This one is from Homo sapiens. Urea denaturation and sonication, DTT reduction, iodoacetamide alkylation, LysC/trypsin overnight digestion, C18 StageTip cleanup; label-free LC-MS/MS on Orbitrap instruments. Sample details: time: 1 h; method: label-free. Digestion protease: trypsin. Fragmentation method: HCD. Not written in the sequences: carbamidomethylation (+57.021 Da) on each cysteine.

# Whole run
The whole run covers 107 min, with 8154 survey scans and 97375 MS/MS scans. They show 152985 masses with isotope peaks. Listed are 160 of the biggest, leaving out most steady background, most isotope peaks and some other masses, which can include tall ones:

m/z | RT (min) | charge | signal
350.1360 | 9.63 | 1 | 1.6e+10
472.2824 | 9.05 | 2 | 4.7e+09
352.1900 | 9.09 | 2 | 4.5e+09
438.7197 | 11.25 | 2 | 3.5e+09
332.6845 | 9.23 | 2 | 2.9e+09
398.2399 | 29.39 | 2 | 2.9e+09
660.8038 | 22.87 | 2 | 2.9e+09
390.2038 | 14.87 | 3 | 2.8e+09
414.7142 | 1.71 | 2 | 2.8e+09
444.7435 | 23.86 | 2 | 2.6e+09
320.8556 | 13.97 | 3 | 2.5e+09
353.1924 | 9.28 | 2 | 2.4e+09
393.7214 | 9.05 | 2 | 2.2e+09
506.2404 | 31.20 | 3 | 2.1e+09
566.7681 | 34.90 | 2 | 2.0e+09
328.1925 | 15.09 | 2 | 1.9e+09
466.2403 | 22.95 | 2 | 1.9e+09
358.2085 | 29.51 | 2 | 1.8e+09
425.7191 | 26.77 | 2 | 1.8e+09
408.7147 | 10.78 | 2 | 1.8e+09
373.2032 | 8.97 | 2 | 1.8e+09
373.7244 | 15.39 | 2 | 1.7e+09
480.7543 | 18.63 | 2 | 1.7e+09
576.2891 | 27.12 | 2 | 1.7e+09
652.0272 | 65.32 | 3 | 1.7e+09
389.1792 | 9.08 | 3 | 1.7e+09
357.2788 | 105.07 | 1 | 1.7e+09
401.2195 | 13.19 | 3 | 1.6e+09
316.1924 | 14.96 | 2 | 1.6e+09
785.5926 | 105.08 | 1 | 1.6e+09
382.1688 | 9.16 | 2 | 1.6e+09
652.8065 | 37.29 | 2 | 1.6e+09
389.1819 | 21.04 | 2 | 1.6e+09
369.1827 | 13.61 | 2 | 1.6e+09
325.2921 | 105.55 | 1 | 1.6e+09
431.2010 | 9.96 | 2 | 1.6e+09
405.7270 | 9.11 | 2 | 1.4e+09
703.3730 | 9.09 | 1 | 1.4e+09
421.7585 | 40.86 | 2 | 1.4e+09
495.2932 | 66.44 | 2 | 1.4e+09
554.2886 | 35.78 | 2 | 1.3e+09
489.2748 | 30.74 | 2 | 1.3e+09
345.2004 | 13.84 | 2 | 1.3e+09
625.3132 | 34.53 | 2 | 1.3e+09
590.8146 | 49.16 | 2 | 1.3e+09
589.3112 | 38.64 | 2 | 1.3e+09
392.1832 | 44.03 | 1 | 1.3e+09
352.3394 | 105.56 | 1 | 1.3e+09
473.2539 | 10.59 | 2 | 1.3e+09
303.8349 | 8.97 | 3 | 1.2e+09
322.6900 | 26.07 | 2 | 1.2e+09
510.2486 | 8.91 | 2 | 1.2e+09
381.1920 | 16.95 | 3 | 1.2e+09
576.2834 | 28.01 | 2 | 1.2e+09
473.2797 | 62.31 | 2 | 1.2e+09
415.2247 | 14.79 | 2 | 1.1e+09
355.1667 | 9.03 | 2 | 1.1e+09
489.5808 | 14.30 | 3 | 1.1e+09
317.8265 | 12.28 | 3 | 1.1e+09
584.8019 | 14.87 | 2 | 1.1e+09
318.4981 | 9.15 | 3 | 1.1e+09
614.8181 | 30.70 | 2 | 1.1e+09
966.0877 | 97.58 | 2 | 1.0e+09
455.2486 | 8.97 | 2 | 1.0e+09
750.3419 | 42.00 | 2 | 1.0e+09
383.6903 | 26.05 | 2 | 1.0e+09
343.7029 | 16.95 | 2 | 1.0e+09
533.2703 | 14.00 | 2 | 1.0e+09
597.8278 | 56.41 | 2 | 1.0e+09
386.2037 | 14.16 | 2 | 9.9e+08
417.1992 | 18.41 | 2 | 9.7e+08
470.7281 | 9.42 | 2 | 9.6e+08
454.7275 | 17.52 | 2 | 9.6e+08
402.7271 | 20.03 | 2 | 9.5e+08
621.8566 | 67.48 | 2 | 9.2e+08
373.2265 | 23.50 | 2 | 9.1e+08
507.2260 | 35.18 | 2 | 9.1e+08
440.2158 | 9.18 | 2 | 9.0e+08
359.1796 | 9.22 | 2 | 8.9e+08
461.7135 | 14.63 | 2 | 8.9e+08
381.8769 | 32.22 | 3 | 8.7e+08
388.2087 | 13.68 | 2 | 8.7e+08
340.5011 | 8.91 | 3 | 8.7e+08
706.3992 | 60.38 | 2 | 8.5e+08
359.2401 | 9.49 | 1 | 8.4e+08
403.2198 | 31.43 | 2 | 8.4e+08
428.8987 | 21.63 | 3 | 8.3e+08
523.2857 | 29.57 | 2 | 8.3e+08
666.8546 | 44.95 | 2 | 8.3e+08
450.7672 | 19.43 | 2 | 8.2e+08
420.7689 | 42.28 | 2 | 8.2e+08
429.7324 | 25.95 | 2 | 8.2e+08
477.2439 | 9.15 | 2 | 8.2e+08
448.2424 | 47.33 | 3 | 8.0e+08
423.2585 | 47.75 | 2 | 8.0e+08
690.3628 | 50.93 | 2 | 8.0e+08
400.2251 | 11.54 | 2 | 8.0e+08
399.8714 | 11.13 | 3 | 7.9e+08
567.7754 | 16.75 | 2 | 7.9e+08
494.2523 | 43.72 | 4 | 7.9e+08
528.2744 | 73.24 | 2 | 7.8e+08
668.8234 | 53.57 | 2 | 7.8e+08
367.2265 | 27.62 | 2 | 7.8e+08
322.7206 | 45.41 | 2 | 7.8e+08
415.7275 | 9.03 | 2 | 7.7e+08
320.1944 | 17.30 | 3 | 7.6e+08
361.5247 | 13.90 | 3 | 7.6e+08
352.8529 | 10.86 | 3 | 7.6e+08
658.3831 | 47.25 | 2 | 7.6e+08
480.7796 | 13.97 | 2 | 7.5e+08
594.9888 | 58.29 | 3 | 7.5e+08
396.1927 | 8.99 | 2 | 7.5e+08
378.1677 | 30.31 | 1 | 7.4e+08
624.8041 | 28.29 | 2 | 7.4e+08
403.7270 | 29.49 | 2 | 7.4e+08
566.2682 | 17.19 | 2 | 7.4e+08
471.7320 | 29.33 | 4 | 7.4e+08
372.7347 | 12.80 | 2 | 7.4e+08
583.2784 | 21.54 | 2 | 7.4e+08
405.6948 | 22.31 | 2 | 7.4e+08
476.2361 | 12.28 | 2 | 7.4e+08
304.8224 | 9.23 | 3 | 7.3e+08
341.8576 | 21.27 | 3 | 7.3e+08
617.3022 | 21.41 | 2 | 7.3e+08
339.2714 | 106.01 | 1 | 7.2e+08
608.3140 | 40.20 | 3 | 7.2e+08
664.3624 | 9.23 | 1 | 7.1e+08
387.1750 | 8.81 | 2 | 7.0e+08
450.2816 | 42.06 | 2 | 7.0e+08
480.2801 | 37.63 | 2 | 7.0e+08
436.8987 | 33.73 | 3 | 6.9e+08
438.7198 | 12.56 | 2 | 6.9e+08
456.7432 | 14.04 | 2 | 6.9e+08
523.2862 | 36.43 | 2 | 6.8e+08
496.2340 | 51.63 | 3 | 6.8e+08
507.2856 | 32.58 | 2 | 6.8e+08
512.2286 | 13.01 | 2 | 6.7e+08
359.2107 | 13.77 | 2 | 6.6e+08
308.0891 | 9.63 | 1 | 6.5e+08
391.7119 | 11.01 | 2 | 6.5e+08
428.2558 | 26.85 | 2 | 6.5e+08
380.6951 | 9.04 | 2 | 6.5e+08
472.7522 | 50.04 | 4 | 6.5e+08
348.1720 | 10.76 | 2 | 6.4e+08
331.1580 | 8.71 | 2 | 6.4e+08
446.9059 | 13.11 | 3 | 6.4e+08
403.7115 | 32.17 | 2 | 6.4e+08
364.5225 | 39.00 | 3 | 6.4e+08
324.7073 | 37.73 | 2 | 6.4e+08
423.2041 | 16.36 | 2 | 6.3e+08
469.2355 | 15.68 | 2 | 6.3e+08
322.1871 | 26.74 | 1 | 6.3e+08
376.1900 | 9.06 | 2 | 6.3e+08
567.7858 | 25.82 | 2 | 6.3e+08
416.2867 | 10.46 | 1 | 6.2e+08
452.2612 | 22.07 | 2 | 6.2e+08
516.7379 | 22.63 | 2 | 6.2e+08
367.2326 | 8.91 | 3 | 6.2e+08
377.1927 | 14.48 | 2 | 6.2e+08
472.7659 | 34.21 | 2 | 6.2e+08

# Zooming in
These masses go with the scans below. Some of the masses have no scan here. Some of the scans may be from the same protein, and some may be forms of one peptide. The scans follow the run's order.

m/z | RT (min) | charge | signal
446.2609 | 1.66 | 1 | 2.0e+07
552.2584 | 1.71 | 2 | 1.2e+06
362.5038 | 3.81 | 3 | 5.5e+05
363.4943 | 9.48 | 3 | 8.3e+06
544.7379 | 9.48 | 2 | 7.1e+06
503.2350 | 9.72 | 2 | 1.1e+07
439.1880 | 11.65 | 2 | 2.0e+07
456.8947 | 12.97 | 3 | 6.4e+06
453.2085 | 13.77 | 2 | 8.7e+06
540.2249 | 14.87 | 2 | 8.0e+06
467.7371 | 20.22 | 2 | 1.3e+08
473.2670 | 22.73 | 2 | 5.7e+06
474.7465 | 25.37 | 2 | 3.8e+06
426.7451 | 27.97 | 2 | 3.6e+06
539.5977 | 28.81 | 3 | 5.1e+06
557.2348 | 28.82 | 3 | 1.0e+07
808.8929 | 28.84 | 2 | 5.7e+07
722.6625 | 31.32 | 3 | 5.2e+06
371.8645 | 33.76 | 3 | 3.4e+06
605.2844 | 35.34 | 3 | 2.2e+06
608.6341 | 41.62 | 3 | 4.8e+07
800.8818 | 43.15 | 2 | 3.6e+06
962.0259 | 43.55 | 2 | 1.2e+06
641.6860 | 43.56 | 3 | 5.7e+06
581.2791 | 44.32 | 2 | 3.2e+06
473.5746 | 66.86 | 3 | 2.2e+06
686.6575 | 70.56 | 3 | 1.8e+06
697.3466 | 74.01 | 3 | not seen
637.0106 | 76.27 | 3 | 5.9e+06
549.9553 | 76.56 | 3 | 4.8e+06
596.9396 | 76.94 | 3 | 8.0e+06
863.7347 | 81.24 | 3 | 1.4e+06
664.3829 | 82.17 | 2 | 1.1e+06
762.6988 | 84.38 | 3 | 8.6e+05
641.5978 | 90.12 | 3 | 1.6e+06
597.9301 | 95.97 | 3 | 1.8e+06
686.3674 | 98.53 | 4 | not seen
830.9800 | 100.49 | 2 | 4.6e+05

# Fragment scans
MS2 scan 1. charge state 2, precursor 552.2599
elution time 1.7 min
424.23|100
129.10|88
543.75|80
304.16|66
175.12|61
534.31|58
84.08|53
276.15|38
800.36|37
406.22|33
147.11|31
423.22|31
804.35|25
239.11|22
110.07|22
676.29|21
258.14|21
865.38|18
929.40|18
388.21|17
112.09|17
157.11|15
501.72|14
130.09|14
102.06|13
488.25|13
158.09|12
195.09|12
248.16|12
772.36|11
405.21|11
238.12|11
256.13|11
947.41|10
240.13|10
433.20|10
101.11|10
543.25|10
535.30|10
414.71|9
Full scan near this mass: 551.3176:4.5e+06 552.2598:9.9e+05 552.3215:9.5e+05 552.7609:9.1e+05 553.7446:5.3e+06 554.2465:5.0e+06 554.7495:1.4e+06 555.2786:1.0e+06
Leading candidate: RQQEEEER
How sure: near certain
Interpreted peaks: {"y1": 175.12, "y2": 304.16, "y3": 433.20, "y7": 947.41, "b6": 800.36, "b7": 929.40, "y1-H2O": 157.11, "y1-NH3": 158.09, "a6": 772.36, "parent-H2O²⁺": 543.25, "parent-NH3²⁺": 543.75, "imm. E": 102.06, "imm. R-NH3": 112.09}

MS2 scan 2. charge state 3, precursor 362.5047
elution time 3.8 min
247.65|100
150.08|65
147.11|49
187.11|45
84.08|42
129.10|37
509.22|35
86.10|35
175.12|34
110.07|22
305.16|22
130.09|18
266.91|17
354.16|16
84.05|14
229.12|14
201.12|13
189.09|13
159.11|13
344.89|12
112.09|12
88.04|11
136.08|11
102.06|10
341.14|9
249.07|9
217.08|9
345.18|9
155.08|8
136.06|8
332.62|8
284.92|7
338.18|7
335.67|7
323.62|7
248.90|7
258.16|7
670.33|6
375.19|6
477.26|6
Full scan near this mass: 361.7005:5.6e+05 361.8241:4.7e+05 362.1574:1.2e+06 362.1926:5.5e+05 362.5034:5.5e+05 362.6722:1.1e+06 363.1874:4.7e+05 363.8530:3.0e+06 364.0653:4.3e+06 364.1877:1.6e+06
Leading candidate: QASESSSRPH
How sure: toss-up
Interpreted peaks: {"y6": 670.33, "y6²⁺": 335.67, "imm. E-H2O": 84.05, "imm. E": 102.06, "imm. H": 110.07, "imm. R-NH3": 112.09}

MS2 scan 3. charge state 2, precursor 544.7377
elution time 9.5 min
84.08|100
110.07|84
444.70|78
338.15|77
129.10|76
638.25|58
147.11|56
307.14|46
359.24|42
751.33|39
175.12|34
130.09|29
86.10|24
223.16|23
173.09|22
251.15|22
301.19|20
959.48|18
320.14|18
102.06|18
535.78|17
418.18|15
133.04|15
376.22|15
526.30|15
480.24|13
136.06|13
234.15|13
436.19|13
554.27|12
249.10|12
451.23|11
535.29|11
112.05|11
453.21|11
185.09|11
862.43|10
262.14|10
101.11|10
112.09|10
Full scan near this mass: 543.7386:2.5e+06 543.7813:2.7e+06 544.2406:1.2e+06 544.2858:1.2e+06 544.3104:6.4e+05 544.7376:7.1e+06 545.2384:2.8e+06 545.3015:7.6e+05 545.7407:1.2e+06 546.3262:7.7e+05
Leading candidate: AEHISDECK
How sure: near certain
Interpreted peaks: {"y1": 147.11, "y2": 307.14, "y3": 436.19, "y5": 638.25, "y6": 751.33, "y7²⁺": 444.70, "b3": 338.15, "b4": 451.23, "y1-H2O": 129.10, "y1-NH3": 130.09, "y3-H2O": 418.18, "b3-H2O": 320.14, "a2": 173.09, "internal HI-CO": 223.16, "internal HI": 251.15, "internal HISD": 453.21, "imm. K-NH3": 84.08, "imm. L/I": 86.10, "imm. K": 101.11, "imm. E": 102.06, "imm. H": 110.07, "imm. C(cam)": 133.04}

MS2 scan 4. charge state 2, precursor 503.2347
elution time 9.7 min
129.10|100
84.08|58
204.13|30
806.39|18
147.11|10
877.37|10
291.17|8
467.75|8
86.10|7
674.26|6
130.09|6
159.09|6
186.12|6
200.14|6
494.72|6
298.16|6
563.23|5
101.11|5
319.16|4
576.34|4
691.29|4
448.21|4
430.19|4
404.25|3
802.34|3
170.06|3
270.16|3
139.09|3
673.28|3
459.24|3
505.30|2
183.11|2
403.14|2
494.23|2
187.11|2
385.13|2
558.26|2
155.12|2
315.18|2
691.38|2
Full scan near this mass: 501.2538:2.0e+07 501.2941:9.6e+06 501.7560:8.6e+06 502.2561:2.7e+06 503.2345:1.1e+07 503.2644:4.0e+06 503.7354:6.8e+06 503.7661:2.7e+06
Leading candidate: KWQDEDGK
How sure: near certain
Interpreted peaks: {"y1": 147.11, "y2": 204.13, "y3": 319.16, "y4": 448.21, "y5": 563.23, "y6": 691.29, "y7": 877.37, "b2": 315.18, "b4": 558.26, "b6": 802.34, "y1-H2O": 129.10, "y1-NH3": 130.09, "y2-H2O": 186.12, "y2-NH3": 187.11, "y4-H2O": 430.19, "y6-H2O": 673.28, "y6-NH3": 674.26, "b2-NH3": 298.16, "a1": 101.11, "parent-H2O²⁺": 494.23, "parent-NH3²⁺": 494.72, "imm. K-NH3": 84.08, "imm. W": 159.09}

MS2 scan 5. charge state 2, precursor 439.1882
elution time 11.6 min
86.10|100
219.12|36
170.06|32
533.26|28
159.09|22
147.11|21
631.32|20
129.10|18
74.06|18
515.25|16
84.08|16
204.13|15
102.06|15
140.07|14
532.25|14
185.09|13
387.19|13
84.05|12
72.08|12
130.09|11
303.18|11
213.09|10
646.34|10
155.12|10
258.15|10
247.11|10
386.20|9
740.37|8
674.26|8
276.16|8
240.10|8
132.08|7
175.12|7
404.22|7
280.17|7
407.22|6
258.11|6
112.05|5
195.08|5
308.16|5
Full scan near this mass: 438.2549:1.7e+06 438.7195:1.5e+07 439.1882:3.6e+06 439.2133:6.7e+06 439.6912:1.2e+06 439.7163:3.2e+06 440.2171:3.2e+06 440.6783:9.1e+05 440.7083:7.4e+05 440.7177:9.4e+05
Leading candidate: WQDEDGK
How sure: very likely
Interpreted peaks: {"y1": 147.11, "y2": 204.13, "y1-H2O": 129.10, "y1-NH3": 130.09, "y6-NH3": 674.26, "imm. E-H2O": 84.05, "imm. K-NH3": 84.08, "imm. E": 102.06, "imm. W": 159.09}

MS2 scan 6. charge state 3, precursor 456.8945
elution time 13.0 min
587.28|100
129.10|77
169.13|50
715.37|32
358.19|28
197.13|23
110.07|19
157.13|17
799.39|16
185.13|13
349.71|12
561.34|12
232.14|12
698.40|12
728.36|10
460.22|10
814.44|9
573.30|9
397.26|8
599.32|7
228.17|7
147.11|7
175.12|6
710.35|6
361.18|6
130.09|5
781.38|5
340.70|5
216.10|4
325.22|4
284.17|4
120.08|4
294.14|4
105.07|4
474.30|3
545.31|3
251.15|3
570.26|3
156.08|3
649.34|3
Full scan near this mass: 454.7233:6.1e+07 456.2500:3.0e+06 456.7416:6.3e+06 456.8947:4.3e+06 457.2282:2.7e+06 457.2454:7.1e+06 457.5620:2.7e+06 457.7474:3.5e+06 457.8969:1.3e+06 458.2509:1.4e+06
Leading candidate: RSESLM[Oxidation]DIHHK
How sure: very likely
Interpreted peaks: {"y1": 147.11, "y2": 284.17, "y5": 649.34, "b4": 460.22, "b5": 573.30, "y1-H2O": 129.10, "y1-NH3": 130.09, "a5": 545.31, "imm. H": 110.07}

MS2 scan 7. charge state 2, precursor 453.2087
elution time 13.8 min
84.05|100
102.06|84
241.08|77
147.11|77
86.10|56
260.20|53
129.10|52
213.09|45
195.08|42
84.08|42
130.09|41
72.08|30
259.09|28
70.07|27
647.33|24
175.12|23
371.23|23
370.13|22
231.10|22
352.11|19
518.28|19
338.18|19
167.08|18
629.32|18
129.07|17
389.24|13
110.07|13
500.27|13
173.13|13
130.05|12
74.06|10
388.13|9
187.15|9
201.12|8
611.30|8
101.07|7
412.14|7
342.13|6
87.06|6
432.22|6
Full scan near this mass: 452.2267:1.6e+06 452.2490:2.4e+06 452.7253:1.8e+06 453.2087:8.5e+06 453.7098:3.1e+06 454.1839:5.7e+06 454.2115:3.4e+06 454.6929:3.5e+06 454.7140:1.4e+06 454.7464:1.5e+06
Leading candidate: EEEEELK
How sure: near certain
Interpreted peaks: {"y1": 147.11, "y2": 260.20, "y3": 389.24, "y4": 518.28, "y5": 647.33, "b2": 259.09, "b3": 388.13, "y1-H2O": 129.10, "y1-NH3": 130.09, "y3-H2O": 371.23, "y4-H2O": 500.27, "y5-H2O": 629.32, "b2-H2O": 241.08, "b3-H2O": 370.13, "a1": 102.06, "a2": 231.10, "imm. E-H2O": 84.05, "imm. K-NH3": 84.08, "imm. L/I": 86.10}

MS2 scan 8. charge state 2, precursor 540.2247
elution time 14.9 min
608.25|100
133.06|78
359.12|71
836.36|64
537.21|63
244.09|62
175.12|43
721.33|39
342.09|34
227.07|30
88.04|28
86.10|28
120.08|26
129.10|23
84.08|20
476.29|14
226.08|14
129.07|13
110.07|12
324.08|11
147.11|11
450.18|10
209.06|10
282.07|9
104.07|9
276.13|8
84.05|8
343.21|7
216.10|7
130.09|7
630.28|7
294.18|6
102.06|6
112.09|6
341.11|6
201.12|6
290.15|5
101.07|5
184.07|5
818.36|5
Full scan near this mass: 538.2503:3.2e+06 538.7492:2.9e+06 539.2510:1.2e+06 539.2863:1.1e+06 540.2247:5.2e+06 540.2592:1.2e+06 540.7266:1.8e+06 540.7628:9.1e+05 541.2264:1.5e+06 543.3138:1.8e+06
Leading candidate: DQDLASCDR
How sure: near certain
Interpreted peaks: {"y1": 175.12, "y2": 290.15, "y3": 450.18, "y4": 537.21, "y5": 608.25, "y6": 721.33, "y7": 836.36, "b2": 244.09, "b3": 359.12, "b2-H2O": 226.08, "b2-NH3": 227.07, "b3-H2O": 341.11, "b3-NH3": 342.09, "a1": 88.04, "a2": 216.10, "imm. Q-NH3": 84.05, "imm. L/I": 86.10, "imm. Q": 101.07, "imm. R-NH3": 112.09}

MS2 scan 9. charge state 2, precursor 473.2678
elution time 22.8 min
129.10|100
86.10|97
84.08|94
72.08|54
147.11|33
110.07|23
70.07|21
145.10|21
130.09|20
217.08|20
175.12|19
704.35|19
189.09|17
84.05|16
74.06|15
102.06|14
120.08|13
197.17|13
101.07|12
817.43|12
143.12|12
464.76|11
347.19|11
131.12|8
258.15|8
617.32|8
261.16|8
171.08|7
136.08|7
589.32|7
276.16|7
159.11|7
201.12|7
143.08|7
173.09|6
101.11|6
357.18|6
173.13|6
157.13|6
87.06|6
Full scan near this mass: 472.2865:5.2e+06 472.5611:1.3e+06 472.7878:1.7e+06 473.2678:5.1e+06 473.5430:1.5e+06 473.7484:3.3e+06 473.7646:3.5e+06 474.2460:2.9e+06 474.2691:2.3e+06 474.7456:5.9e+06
Leading candidate: KIDLEAEK
How sure: near certain
Interpreted peaks: {"y1": 147.11, "y2": 276.16, "y3": 347.19, "y5": 589.32, "y6": 704.35, "y7": 817.43, "y1-H2O": 129.10, "y1-NH3": 130.09, "y2-H2O": 258.15, "a1": 101.11, "parent-NH3²⁺": 464.76, "imm. E-H2O": 84.05, "imm. K-NH3": 84.08, "imm. L/I": 86.10, "imm. E": 102.06}

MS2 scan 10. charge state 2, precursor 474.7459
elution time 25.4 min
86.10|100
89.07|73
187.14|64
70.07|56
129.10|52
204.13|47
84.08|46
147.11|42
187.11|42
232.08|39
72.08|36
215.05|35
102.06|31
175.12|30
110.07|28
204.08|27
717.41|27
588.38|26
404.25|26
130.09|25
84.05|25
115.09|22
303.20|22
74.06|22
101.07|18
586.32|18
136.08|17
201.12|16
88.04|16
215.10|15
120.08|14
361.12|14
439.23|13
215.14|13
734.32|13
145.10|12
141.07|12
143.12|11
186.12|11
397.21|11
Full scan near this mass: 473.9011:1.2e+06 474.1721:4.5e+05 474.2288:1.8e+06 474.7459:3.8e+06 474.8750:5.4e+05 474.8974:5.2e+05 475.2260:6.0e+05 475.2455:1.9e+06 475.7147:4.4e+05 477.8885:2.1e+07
Leading candidate: ACEAITVGK
How sure: near certain
Interpreted peaks: {"y1": 147.11, "y2": 204.13, "y3": 303.20, "y4": 404.25, "y6": 588.38, "y7": 717.41, "y8²⁺": 439.23, "b2": 232.08, "b3": 361.12, "y1-H2O": 129.10, "y1-NH3": 130.09, "y2-H2O": 186.12, "y2-NH3": 187.11, "a2": 204.08, "internal IT-CO": 187.14, "internal TV": 201.12, "internal IT": 215.14, "imm. V": 72.08, "imm. T": 74.06, "imm. E-H2O": 84.05, "imm. K-NH3": 84.08, "imm. L/I": 86.10, "imm. E": 102.06}

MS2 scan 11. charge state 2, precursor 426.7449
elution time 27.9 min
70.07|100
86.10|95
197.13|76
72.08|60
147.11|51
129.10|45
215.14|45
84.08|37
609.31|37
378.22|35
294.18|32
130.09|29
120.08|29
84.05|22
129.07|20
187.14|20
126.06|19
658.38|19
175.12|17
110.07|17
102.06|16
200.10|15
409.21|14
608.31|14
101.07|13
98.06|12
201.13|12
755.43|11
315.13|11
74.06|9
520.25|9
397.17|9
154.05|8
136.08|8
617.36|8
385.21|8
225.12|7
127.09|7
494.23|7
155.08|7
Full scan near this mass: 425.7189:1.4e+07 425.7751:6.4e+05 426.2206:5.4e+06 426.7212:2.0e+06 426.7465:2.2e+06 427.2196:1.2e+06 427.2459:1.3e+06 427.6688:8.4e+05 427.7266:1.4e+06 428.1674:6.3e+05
Leading candidate: PPPSDIVK
How sure: near certain
Interpreted peaks: {"y1": 147.11, "y6": 658.38, "y7": 755.43, "y7²⁺": 378.22, "b5": 494.23, "y1-H2O": 129.10, "y1-NH3": 130.09, "internal PPSD": 397.17, "imm. P": 70.07, "imm. V": 72.08, "imm. K-NH3": 84.08, "imm. L/I": 86.10}

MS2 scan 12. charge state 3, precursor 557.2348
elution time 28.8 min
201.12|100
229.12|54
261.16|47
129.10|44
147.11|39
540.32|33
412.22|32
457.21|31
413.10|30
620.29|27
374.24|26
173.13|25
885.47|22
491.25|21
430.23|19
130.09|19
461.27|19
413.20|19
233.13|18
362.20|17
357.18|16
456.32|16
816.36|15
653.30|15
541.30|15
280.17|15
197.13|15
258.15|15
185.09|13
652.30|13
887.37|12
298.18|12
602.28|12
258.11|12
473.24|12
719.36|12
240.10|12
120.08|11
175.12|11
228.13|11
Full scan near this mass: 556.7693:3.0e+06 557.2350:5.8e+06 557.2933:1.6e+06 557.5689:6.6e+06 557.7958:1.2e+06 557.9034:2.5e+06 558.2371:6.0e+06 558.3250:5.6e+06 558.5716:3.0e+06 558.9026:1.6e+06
Leading candidate: VEQLGAEGNVEESQK plus an iron(III) ion in place of three protons (+52.911 Da), site not determined
How sure: very likely
Interpreted peaks: {"y1": 147.11, "y3": 362.20, "y4": 491.25, "y5": 620.29, "y6": 719.36, "b2": 229.12, "b3": 357.18, "y1-H2O": 129.10, "y1-NH3": 130.09, "y2-NH3": 258.15, "y4-H2O": 473.24, "y5-H2O": 602.28, "a2": 201.12}

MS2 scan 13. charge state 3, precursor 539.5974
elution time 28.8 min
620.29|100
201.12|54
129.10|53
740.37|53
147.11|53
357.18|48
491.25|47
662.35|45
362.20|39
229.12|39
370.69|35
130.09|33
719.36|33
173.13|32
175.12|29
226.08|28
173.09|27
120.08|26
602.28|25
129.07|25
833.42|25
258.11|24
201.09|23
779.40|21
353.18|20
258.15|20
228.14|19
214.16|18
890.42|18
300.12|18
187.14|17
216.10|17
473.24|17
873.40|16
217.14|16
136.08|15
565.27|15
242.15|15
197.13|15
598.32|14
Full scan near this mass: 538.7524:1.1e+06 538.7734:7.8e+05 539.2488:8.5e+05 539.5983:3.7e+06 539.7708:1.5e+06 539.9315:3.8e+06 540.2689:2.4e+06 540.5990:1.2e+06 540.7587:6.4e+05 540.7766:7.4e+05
Against scan 12, this peptide measures about 52.91 Da lighter. The peaks in common include scan 12's b2, b3, y1, y3, y4, y5 and y6.
Leading candidate: VEQLGAEGNVEESQK
How sure: near certain
Interpreted peaks: {"y1": 147.11, "y3": 362.20, "y4": 491.25, "y5": 620.29, "y6": 719.36, "y8": 890.42, "b2": 229.12, "b3": 357.18, "b6": 598.32, "y1-H2O": 129.10, "y1-NH3": 130.09, "y2-NH3": 258.15, "y3-NH3²⁺": 173.09, "y4-H2O": 473.24, "y5-H2O": 602.28, "y8-NH3": 873.40, "y11-H2O²⁺": 565.27, "a2": 201.12, "internal GA": 129.07, "internal AE": 201.09, "internal QL-CO": 214.16, "internal SQ": 216.10, "internal QL": 242.15, "internal EQ": 258.11}

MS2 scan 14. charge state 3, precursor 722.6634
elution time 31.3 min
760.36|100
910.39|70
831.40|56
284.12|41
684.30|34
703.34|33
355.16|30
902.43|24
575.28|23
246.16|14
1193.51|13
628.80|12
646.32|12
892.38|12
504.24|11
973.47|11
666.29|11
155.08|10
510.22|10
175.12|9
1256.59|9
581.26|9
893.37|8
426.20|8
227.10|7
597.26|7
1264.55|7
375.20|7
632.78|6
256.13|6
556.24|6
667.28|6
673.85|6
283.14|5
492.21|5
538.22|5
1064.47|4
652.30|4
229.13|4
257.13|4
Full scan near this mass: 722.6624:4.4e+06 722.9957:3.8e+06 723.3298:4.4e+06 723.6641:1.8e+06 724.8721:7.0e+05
Leading candidate: GPGASGEQPEPGEAAAGGAAEEAR
How sure: near certain
Interpreted peaks: {"y1": 175.12, "y2": 246.16, "y3": 375.20, "y4": 504.24, "y5": 575.28, "y6": 646.32, "y7": 703.34, "y8": 760.36, "y9": 831.40, "y10": 902.43, "y11": 973.47, "y14": 1256.59, "y14²⁺": 628.80, "y21³⁺": 652.30, "b2": 155.08, "b4": 283.14, "b7": 556.24, "b8": 684.30, "b10": 910.39, "b12": 1064.47, "b13": 1193.51, "b14": 1264.55, "y2-NH3": 229.13, "b7-H2O": 538.22, "b8-H2O": 666.29, "b8-NH3": 667.28, "b10-H2O": 892.38, "b10-NH3": 893.37, "internal PE": 227.10, "internal AAGG": 257.13, "internal EPG": 284.12, "internal EQP": 355.16, "internal PGEAA": 426.20, "internal PEPGE": 510.22, "internal PEPGEA": 581.26}

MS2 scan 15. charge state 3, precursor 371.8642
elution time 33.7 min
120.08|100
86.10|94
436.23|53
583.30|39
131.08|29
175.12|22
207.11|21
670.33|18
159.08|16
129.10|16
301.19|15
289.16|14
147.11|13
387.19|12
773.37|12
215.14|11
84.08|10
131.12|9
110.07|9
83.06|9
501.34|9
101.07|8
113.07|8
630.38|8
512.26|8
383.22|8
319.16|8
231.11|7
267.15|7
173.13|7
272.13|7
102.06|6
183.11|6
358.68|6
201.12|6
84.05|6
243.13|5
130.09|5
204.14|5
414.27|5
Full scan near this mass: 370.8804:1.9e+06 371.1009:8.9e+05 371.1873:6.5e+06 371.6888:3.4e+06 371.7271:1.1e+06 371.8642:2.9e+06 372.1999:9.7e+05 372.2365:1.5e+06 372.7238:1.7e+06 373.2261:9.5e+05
Leading candidate: LQVGGFEHAR
How sure: near certain
Interpreted peaks: {"y1": 175.12, "y3": 383.22, "y4": 512.26, "y6²⁺": 358.68, "y7": 773.37, "y7²⁺": 387.19, "imm. E-H2O": 84.05, "imm. L/I": 86.10, "imm. Q": 101.07, "imm. E": 102.06, "imm. H": 110.07, "imm. F": 120.08}

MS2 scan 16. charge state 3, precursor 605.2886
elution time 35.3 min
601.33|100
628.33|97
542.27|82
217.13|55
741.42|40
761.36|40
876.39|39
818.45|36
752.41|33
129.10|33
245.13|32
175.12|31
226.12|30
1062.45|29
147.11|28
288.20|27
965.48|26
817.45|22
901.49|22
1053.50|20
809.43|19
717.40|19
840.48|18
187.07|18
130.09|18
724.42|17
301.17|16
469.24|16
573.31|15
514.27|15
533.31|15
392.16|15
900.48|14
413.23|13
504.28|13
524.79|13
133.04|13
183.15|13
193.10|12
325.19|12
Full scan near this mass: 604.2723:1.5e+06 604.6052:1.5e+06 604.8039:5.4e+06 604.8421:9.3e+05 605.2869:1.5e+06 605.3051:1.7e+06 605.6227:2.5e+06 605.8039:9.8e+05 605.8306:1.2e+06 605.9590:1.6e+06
Leading candidate: RQQEPLGEDCPSELR
How sure: near certain
Interpreted peaks: {"y1": 175.12, "y2": 288.20, "y4": 504.28, "y5": 601.33, "y5²⁺": 301.17, "y6": 761.36, "y7": 876.39, "y9": 1062.45, "b3": 413.23, "b4": 542.27, "b6": 752.41, "b7": 809.43, "b9": 1053.50, "a4": 514.27, "a6": 724.42, "internal GE": 187.07, "imm. C(cam)": 133.04}
Likely co-fragmented peptide: SGPQVIPPASEK/2 at m/z 605.33, with y1 147.11, b5 469.24, y6 628.33, y7 741.42, y8 840.48

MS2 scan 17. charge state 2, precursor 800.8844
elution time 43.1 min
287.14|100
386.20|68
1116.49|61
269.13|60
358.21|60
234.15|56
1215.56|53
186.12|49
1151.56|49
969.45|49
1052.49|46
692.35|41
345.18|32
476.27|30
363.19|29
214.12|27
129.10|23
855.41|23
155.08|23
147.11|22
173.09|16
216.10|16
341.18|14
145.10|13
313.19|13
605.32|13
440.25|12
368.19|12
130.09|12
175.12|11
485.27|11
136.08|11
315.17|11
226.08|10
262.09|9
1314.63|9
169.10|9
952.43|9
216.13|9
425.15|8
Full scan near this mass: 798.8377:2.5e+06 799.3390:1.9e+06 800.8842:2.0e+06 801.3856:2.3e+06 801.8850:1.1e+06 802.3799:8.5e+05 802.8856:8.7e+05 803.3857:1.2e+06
Leading candidate: ATNVVM[Oxidation]NYSEIESK
How sure: very likely
Interpreted peaks: {"y1": 147.11, "y2": 234.15, "y3": 363.19, "y4": 476.27, "y5": 605.32, "y6": 692.35, "y7": 855.41, "y8": 969.45, "y9": 1116.49, "y10": 1215.56, "y11": 1314.63, "b2": 173.09, "b3": 287.14, "b4": 386.20, "b5": 485.27, "y1-H2O": 129.10, "y1-NH3": 130.09, "y2-H2O": 216.13, "y3-H2O": 345.18, "y8-NH3": 952.43, "y9-CH4SO": 1052.49, "y10-CH4SO": 1151.56, "b2-H2O": 155.08, "b3-H2O": 269.13, "b4-H2O": 368.19, "a2": 145.10, "a4": 358.21, "internal NV-CO": 186.12, "internal NV": 214.12, "internal TN": 216.10, "internal M[Oxidation]N": 262.09, "internal NVV": 313.19, "internal TNV": 315.17, "imm. Y": 136.08}

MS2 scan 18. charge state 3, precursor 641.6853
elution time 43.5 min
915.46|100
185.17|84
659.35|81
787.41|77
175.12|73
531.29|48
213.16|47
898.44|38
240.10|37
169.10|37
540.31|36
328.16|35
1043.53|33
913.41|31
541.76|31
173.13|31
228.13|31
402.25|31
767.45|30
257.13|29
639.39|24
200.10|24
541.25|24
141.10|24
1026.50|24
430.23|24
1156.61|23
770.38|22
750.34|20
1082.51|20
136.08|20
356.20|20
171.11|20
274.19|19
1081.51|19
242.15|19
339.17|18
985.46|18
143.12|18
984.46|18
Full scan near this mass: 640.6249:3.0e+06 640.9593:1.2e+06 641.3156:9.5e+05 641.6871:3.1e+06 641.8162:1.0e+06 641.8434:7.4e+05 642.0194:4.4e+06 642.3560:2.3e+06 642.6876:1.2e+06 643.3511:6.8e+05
Leading candidate: VIAQQVQLQQQQEQVR
How sure: near certain
Interpreted peaks: {"y1": 175.12, "y2": 274.19, "y3": 402.25, "y4": 531.29, "y5": 659.35, "y6": 787.41, "y7": 915.46, "y8": 1043.53, "y9": 1156.61, "b2": 213.16, "b5": 540.31, "b6": 639.39, "b7": 767.45, "y6-NH3": 770.38, "y7-NH3": 898.44, "y8-NH3": 1026.50, "a2": 185.17, "internal AQ": 200.10, "internal QV": 228.13, "internal QL": 242.15, "internal QQ": 257.13, "internal AQQ": 328.16, "internal QQV": 356.20}

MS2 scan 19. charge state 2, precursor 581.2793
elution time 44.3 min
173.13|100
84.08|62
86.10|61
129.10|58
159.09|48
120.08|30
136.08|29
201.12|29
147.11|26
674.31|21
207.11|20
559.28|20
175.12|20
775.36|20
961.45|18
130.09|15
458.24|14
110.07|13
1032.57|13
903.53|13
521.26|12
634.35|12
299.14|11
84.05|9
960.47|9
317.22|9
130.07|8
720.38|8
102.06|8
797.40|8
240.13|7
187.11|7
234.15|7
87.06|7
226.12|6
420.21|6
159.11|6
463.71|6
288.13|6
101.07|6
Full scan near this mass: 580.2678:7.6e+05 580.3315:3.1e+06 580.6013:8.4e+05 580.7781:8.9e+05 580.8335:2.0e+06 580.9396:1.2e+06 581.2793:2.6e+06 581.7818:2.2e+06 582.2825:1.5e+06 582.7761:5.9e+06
Leading candidate: SIWTDTPADR
How sure: near certain
Interpreted peaks: {"y1": 175.12, "y4": 458.24, "y5": 559.28, "y6": 674.31, "y7": 775.36, "y8": 961.45, "b2": 201.12, "a2": 173.13, "internal WT": 288.13, "imm. L/I": 86.10, "imm. W": 159.09}
Likely co-fragmented peptide: SIYYITGESK/2 at m/z 580.80, with y1 147.11, y2 234.15, y4 420.21, y5 521.26, y6 634.35, y7 797.40, y8 960.47

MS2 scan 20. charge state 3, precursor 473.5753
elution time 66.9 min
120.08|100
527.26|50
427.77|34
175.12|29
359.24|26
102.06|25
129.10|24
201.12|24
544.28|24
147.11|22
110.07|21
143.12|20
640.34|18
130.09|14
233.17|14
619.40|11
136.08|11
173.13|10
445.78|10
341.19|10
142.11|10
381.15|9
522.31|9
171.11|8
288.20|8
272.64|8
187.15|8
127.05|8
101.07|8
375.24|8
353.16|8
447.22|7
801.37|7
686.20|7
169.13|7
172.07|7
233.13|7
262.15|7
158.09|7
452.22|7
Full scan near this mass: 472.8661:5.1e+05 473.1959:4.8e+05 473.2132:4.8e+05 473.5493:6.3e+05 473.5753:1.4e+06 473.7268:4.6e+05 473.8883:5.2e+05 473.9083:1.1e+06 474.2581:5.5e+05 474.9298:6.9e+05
Leading candidate: GNM[Oxidation]LFSLIGEGHK
How sure: very likely
Interpreted peaks: {"y1": 147.11, "y3": 341.19, "y5": 527.26, "y6": 640.34, "b2": 172.07, "y1-H2O": 129.10, "y1-NH3": 130.09, "y4-H2O": 452.22, "internal GEGH": 381.15, "imm. E": 102.06, "imm. H": 110.07, "imm. F": 120.08}

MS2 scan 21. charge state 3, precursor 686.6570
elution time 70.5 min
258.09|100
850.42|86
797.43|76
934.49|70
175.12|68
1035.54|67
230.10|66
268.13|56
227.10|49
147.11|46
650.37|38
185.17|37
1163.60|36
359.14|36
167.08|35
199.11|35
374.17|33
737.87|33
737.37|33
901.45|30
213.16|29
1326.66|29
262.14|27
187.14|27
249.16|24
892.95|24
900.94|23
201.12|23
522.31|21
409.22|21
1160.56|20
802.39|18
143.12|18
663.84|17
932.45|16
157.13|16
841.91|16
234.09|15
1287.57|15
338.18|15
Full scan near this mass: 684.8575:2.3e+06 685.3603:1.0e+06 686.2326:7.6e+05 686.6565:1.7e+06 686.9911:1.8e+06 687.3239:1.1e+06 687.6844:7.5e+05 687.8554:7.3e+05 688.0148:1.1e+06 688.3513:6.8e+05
Leading candidate: PCTPEFYQTHFQLAYR
How sure: near certain
Interpreted peaks: {"y1": 175.12, "y2": 338.18, "y3": 409.22, "y4": 522.31, "y5": 650.37, "y6": 797.43, "y7": 934.49, "y8": 1035.54, "y9": 1163.60, "y10": 1326.66, "y10²⁺": 663.84, "y11²⁺": 737.37, "y13²⁺": 850.42, "y14²⁺": 900.94, "b2": 258.09, "b3": 359.14, "y13-NH3²⁺": 841.91, "a2": 230.10, "internal TP": 199.11, "internal PE": 227.10, "internal PEF": 374.17, "y11²⁺ 13C": 737.87, "y14²⁺ 13C": 901.45}

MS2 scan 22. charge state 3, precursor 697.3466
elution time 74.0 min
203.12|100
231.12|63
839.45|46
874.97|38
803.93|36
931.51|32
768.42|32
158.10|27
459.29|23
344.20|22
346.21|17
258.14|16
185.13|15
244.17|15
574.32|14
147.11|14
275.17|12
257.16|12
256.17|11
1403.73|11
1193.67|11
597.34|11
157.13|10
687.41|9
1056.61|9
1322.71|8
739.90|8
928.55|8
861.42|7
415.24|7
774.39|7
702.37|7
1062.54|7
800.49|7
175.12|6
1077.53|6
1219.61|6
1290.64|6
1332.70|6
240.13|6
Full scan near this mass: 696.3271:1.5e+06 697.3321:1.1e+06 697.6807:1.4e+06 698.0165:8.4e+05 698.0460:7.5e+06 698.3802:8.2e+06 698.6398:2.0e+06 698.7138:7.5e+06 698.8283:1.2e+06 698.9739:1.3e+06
Leading candidate: no reliable match

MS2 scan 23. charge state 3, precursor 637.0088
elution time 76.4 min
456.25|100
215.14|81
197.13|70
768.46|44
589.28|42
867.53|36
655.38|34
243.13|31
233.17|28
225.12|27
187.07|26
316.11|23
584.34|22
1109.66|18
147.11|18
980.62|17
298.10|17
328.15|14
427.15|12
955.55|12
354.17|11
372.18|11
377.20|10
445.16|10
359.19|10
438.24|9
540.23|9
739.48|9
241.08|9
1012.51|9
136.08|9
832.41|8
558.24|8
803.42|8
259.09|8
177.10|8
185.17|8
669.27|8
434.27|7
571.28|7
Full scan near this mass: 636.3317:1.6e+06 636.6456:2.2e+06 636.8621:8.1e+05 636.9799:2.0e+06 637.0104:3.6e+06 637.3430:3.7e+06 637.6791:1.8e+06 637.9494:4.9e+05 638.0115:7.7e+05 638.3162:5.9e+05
Leading candidate: EIEGEEIEIVLAKPPDK
How sure: near certain
Interpreted peaks: {"y1": 147.11, "y3": 359.19, "y4": 456.25, "y5": 584.34, "y6": 655.38, "y7": 768.46, "y8": 867.53, "y8²⁺": 434.27, "y9": 980.62, "y10": 1109.66, "b2": 243.13, "b3": 372.18, "b5": 558.24, "y4-H2O": 438.24, "b2-H2O": 225.12, "b3-H2O": 354.17, "b5-H2O": 540.23, "b6-H2O": 669.27, "a2": 215.14, "internal EG": 187.07, "internal EE-H2O": 241.08, "internal EE": 259.09, "internal EGE-H2O": 298.10, "internal EGE": 316.11, "internal EGEE": 445.16}

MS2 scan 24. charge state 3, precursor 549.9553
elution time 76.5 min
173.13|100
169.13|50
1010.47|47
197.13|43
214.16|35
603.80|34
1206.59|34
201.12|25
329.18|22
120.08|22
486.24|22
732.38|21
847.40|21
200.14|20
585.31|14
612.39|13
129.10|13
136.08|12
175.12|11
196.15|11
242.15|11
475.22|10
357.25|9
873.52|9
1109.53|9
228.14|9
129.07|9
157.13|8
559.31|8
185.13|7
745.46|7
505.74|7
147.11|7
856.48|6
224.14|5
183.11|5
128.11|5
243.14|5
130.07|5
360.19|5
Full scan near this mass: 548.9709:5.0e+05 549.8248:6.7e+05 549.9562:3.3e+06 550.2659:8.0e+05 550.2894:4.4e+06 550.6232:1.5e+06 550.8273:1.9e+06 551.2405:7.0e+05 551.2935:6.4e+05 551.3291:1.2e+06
Leading candidate: TVQIPVYDFVSHSR
How sure: near certain
Interpreted peaks: {"y1": 175.12, "y4": 486.24, "y5": 585.31, "y6": 732.38, "y7": 847.40, "y8": 1010.47, "y8²⁺": 505.74, "y9": 1109.53, "y10": 1206.59, "y10²⁺": 603.80, "b2": 201.12, "b3": 329.18, "b2-H2O": 183.11, "a2": 173.13, "internal PV-CO": 169.13, "internal PV": 197.13, "internal VQ-CO": 200.14, "internal QI-CO": 214.16, "internal VQ": 228.14, "internal QI": 242.15, "internal PVY": 360.19, "internal PVYD": 475.22, "imm. F": 120.08, "imm. Y": 136.08}

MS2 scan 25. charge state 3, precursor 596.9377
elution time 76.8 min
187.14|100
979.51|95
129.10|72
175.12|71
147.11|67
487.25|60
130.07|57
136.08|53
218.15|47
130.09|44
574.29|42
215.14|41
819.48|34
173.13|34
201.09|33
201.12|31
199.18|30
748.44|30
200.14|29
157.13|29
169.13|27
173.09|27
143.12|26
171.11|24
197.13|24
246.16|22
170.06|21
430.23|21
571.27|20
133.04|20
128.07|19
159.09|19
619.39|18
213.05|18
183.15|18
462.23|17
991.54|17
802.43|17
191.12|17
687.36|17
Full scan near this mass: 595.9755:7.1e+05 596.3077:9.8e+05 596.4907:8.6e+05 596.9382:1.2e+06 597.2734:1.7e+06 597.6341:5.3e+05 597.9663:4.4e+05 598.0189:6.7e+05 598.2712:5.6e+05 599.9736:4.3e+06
Leading candidate: no confident match

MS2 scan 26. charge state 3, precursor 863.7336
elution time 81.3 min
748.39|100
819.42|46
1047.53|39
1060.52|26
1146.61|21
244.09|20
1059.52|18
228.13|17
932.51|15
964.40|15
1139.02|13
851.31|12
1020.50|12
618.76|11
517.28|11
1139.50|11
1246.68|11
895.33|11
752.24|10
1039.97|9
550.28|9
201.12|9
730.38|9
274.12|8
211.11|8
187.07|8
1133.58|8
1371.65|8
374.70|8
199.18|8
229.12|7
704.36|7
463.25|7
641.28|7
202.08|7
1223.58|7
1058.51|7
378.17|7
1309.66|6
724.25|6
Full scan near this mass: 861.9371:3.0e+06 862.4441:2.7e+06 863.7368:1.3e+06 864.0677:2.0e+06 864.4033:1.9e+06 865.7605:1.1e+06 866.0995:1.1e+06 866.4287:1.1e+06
Leading candidate: VQETGDIVISNAYVDLAPTSGTSAK, carrying an iron(III) ion in place of three protons (+52.911 Da) at an undetermined site
How sure: toss-up
Interpreted peaks: {"y5": 463.25, "y6": 550.28, "y8": 748.39, "y8²⁺": 374.70, "y9": 819.42, "y10": 932.51, "y11": 1047.53, "y12": 1146.61, "y13": 1309.66, "b2": 228.13, "b8": 895.33, "y2-NH3": 201.12, "y8-H2O": 730.38, "b2-NH3": 211.11, "internal SN": 202.08, "internal DL": 229.12, "internal YVD": 378.17}

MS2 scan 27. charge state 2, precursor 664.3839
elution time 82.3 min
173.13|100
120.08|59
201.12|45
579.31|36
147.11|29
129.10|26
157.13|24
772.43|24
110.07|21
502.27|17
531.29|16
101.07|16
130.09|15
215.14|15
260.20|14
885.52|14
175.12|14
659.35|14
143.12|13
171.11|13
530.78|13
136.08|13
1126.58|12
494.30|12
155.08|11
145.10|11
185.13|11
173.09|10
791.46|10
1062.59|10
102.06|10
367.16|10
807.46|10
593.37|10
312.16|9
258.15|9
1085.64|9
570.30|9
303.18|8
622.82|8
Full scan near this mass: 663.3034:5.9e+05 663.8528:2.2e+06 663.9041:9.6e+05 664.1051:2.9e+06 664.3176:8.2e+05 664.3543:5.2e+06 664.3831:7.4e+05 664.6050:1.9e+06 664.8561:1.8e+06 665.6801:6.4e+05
Leading candidate: ELSLLLQVEQR
How sure: near certain
Interpreted peaks: {"y1": 175.12, "y2": 303.18, "y4": 531.29, "y5": 659.35, "y6": 772.43, "y7": 885.52, "y9": 1085.64, "b3-H2O": 312.16, "a1": 102.06, "a2": 215.14, "imm. Q": 101.07}
Likely co-fragmented peptide: TVTAM[Oxidation]DVVYALK/2 at m/z 663.85, with y1 147.11, b2 201.12, y2 260.20, y4 494.30, y5 593.37, y7 807.46, y10 1126.58

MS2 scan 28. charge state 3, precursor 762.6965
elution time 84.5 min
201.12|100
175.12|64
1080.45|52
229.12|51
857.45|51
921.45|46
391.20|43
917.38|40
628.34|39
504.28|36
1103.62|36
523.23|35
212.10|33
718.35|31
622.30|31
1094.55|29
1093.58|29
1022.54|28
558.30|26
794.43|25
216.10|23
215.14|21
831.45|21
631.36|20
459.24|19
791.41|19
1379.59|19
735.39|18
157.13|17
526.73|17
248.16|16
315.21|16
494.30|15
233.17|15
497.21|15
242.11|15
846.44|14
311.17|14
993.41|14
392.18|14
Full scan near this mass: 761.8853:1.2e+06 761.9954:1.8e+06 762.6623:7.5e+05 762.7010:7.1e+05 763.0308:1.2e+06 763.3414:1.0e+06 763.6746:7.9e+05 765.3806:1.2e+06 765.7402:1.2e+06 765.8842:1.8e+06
Leading candidate: VEQCRDEYLADLYHFVTK
How sure: very likely
Interpreted peaks: {"y2": 248.16, "y4": 494.30, "y5": 631.36, "y6": 794.43, "y8": 1022.54, "y9": 1093.58, "b2": 229.12, "b7": 917.38, "b8": 1080.45, "b11": 1379.59, "a2": 201.12, "internal DLY": 392.18}

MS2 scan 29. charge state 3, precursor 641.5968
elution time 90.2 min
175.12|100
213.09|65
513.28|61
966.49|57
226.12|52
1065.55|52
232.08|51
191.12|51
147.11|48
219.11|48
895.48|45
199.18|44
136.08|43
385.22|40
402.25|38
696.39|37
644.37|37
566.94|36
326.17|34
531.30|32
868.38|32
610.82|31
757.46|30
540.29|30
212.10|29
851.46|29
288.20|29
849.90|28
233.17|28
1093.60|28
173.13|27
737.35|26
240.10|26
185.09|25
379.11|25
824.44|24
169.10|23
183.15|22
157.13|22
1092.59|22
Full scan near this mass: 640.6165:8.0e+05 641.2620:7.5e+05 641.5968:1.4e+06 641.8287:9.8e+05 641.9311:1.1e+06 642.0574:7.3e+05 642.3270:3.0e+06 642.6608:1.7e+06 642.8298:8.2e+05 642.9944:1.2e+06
Leading candidate: no confident match

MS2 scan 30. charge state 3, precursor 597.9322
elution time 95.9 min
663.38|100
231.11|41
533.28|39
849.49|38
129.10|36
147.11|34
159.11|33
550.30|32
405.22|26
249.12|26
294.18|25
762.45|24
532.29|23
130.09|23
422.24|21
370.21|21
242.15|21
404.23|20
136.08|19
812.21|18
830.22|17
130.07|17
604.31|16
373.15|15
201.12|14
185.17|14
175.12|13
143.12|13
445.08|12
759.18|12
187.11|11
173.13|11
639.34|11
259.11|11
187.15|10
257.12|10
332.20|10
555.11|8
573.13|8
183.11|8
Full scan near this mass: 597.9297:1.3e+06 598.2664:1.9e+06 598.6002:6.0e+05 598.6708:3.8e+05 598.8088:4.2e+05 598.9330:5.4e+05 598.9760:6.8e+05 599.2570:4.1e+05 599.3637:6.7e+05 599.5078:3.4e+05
Leading candidate: EFNEEGALSVLQQFK with an iron(III) ion in place of three protons (+52.911 Da); the site is not settled
How sure: very likely
Interpreted peaks: {"y1": 147.11, "y2": 294.18, "y3": 422.24, "y4": 550.30, "y5": 663.38, "y5²⁺": 332.20, "y6": 762.45, "y7": 849.49, "b6": 759.18, "b7": 830.22, "y1-H2O": 129.10, "y1-NH3": 130.09, "y3-NH3": 405.22, "y4-H2O": 532.29, "y4-NH3": 533.28, "b2-H2O": 259.11, "b3-H2O": 373.15, "b7-H2O": 812.21, "a2": 249.12, "internal SV-CO": 159.11, "internal LS-CO": 173.13, "internal LS-H2O": 183.11, "internal SV": 187.11, "internal LS": 201.12, "internal LQ": 242.15, "internal QQ": 257.12, "internal LQQ": 370.21}

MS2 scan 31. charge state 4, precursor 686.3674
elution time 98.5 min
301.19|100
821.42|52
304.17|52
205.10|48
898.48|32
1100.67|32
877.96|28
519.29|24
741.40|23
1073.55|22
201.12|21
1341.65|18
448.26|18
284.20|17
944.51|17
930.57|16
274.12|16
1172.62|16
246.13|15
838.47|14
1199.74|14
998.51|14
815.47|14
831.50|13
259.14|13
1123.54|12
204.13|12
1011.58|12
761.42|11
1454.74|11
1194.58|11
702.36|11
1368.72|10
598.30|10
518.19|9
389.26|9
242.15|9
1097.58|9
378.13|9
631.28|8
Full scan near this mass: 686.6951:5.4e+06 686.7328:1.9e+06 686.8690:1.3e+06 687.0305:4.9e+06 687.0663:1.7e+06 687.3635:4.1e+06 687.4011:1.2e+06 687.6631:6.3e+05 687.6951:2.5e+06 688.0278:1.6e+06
Leading candidate: QSGAFLSTSEGLILQLVGDAVHPQFK
How sure: toss-up
Interpreted peaks: {"y4": 519.29, "y9": 998.51, "y10": 1097.58}
Likely co-fragmented peptide: FGVICLEDLIHEIAFPGK/3 at m/z 686.70, with y2 204.13, b2 205.10, y3 301.19, b3 304.17, y4 448.26, y7 761.42, y8 898.48, y12 1368.72

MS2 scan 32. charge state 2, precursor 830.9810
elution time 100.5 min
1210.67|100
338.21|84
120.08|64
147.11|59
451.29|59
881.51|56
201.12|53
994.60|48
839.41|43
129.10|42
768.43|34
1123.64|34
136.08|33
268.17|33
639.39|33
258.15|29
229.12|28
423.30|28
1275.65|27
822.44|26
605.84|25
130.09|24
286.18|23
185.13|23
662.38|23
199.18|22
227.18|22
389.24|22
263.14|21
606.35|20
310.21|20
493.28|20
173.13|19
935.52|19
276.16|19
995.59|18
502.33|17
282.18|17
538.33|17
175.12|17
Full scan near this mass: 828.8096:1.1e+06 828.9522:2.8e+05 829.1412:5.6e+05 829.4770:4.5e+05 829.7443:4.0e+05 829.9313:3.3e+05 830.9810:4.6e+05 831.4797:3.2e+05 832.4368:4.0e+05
Leading candidate: [Gln->pyro-Glu]-QLLLSELLEHLLEK
How sure: near certain
Interpreted peaks: {"y1": 147.11, "y2": 276.16, "y3": 389.24, "y4": 502.33, "y5": 639.39, "y6": 768.43, "y7": 881.51, "y8": 994.60, "y9": 1123.64, "y10": 1210.67, "y10²⁺": 605.84, "y11²⁺": 662.38, "b3": 338.21, "b4": 451.29, "b5": 538.33, "y1-H2O": 129.10, "y1-NH3": 130.09, "y2-H2O": 258.15, "a3": 310.21, "a4": 423.30, "internal LS-CO": 173.13, "internal LL-CO": 199.18, "internal LS": 201.12, "internal LL": 227.18, "internal LLEH": 493.28}

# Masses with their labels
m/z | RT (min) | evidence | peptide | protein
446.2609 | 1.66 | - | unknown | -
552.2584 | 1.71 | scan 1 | RQQEEEER | SPTBN1
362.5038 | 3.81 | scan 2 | QASESSSRPH (only a guess) | UCK2, if the peptide is right
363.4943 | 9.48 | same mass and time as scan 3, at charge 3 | AEHISDECK | RPL3
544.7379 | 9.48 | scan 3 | AEHISDECK | RPL3
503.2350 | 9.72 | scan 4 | KWQDEDGK | RPL3
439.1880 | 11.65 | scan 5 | WQDEDGK | RPL3
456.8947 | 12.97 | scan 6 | RSESLM[Oxidation]DIHHK | GPALPP1
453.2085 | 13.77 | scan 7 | EEEEELK | SH3BP1 (or a close relative)
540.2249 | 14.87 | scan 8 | DQDLASCDR | LUC7L2
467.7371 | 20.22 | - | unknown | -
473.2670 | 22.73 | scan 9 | KIDLEAEK | NHLRC2
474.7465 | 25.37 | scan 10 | ACEAITVGK | GNL1
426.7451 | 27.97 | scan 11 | PPPSDIVK | ELMO2
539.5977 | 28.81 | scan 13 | VEQLGAEGNVEESQK | LUC7L2
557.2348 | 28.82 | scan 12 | VEQLGAEGNVEESQK with an iron(III) ion in place of three protons (+52.911 Da); the site is not settled | LUC7L2
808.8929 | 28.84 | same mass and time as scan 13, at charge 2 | VEQLGAEGNVEESQK | LUC7L2
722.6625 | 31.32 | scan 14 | GPGASGEQPEPGEAAAGGAAEEAR | ACBD3
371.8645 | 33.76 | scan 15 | LQVGGFEHAR | SLC25A19
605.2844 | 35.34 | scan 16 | RQQEPLGEDCPSELR | MLKL
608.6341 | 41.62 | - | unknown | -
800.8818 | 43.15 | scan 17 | ATNVVM[Oxidation]NYSEIESK | CLINT1
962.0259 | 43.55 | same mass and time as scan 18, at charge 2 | VIAQQVQLQQQQEQVR | TFAP4
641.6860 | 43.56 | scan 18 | VIAQQVQLQQQQEQVR | TFAP4
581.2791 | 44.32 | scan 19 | SIWTDTPADR | GPALPP1
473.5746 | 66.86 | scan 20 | GNM[Oxidation]LFSLIGEGHK | NHLRC2
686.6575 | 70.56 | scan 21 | PCTPEFYQTHFQLAYR | CASP2
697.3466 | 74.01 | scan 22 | unknown | -
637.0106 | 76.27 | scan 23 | EIEGEEIEIVLAKPPDK | HNRNPR
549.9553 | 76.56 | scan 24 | TVQIPVYDFVSHSR | UCK2
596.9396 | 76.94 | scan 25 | unknown | -
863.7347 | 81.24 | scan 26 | VQETGDIVISNAYVDLAPTSGTSAK and an iron(III) ion in place of three protons (+52.911 Da), position not fixed by the fragments (only a guess) | HSD17B4, if the peptide is right
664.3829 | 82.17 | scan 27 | ELSLLLQVEQR | MLKL
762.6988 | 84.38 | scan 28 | VEQCRDEYLADLYHFVTK | SH3BP1 (or a close relative)
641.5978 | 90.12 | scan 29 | unknown | -
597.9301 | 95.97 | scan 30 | EFNEEGALSVLQQFK, carrying an iron(III) ion in place of three protons (+52.911 Da) at an undetermined site | HNRNPR
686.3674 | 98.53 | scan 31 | QSGAFLSTSEGLILQLVGDAVHPQFK (uncertain) | ISOC2, if the peptide is right
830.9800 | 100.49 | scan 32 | [Gln->pyro-Glu]-QLLLSELLEHLLEK | CASP2

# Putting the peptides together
- Scans 3, 4 and 5: 3 peptides of Large ribosomal subunit protein uL3 (RPL3, P39023). These scans cover residues 107-115 and 136-143 of its 403 residues.
- Scans 6 and 19: 2 peptides of GPALPP motifs-containing protein 1 (GPALPP1, Q8IXQ4). These scans cover residues 221-230 and 272-282 of its 340 residues.
- Scans 7 and 28: 2 peptides of SH3 domain-binding protein 1 (SH3BP1, Q9Y3L3). These scans cover residues 193-199 and 202-219 of its 701 residues. Each could also come from a close relative.
- Scans 8, 12 and 13: 2 peptides of Putative RNA-binding protein Luc7-like 2 (LUC7L2, Q9Y383). These scans cover residues 140-154 and 342-350 of its 392 residues.
- Scans 9 and 20: 2 peptides of NHL repeat-containing protein 2 (NHLRC2, Q8NBF2). These scans cover residues 172-184 and 303-310 of its 726 residues.
- Scans 16 and 27: 2 peptides of Mixed lineage kinase domain-like protein (MLKL, Q8NB16). These scans cover residues 111-121 and 428-442 of its 471 residues.
- Scans 21 and 32: 2 peptides of Caspase-2 (CASP2, P42575). These scans cover residues 50-63 and 178-193 of its 452 residues.
- Scans 23 and 30: 2 peptides of Heterogeneous nuclear ribonucleoprotein R (HNRNPR, O43390). These scans cover residues 70-84 and 398-414 of its 633 residues.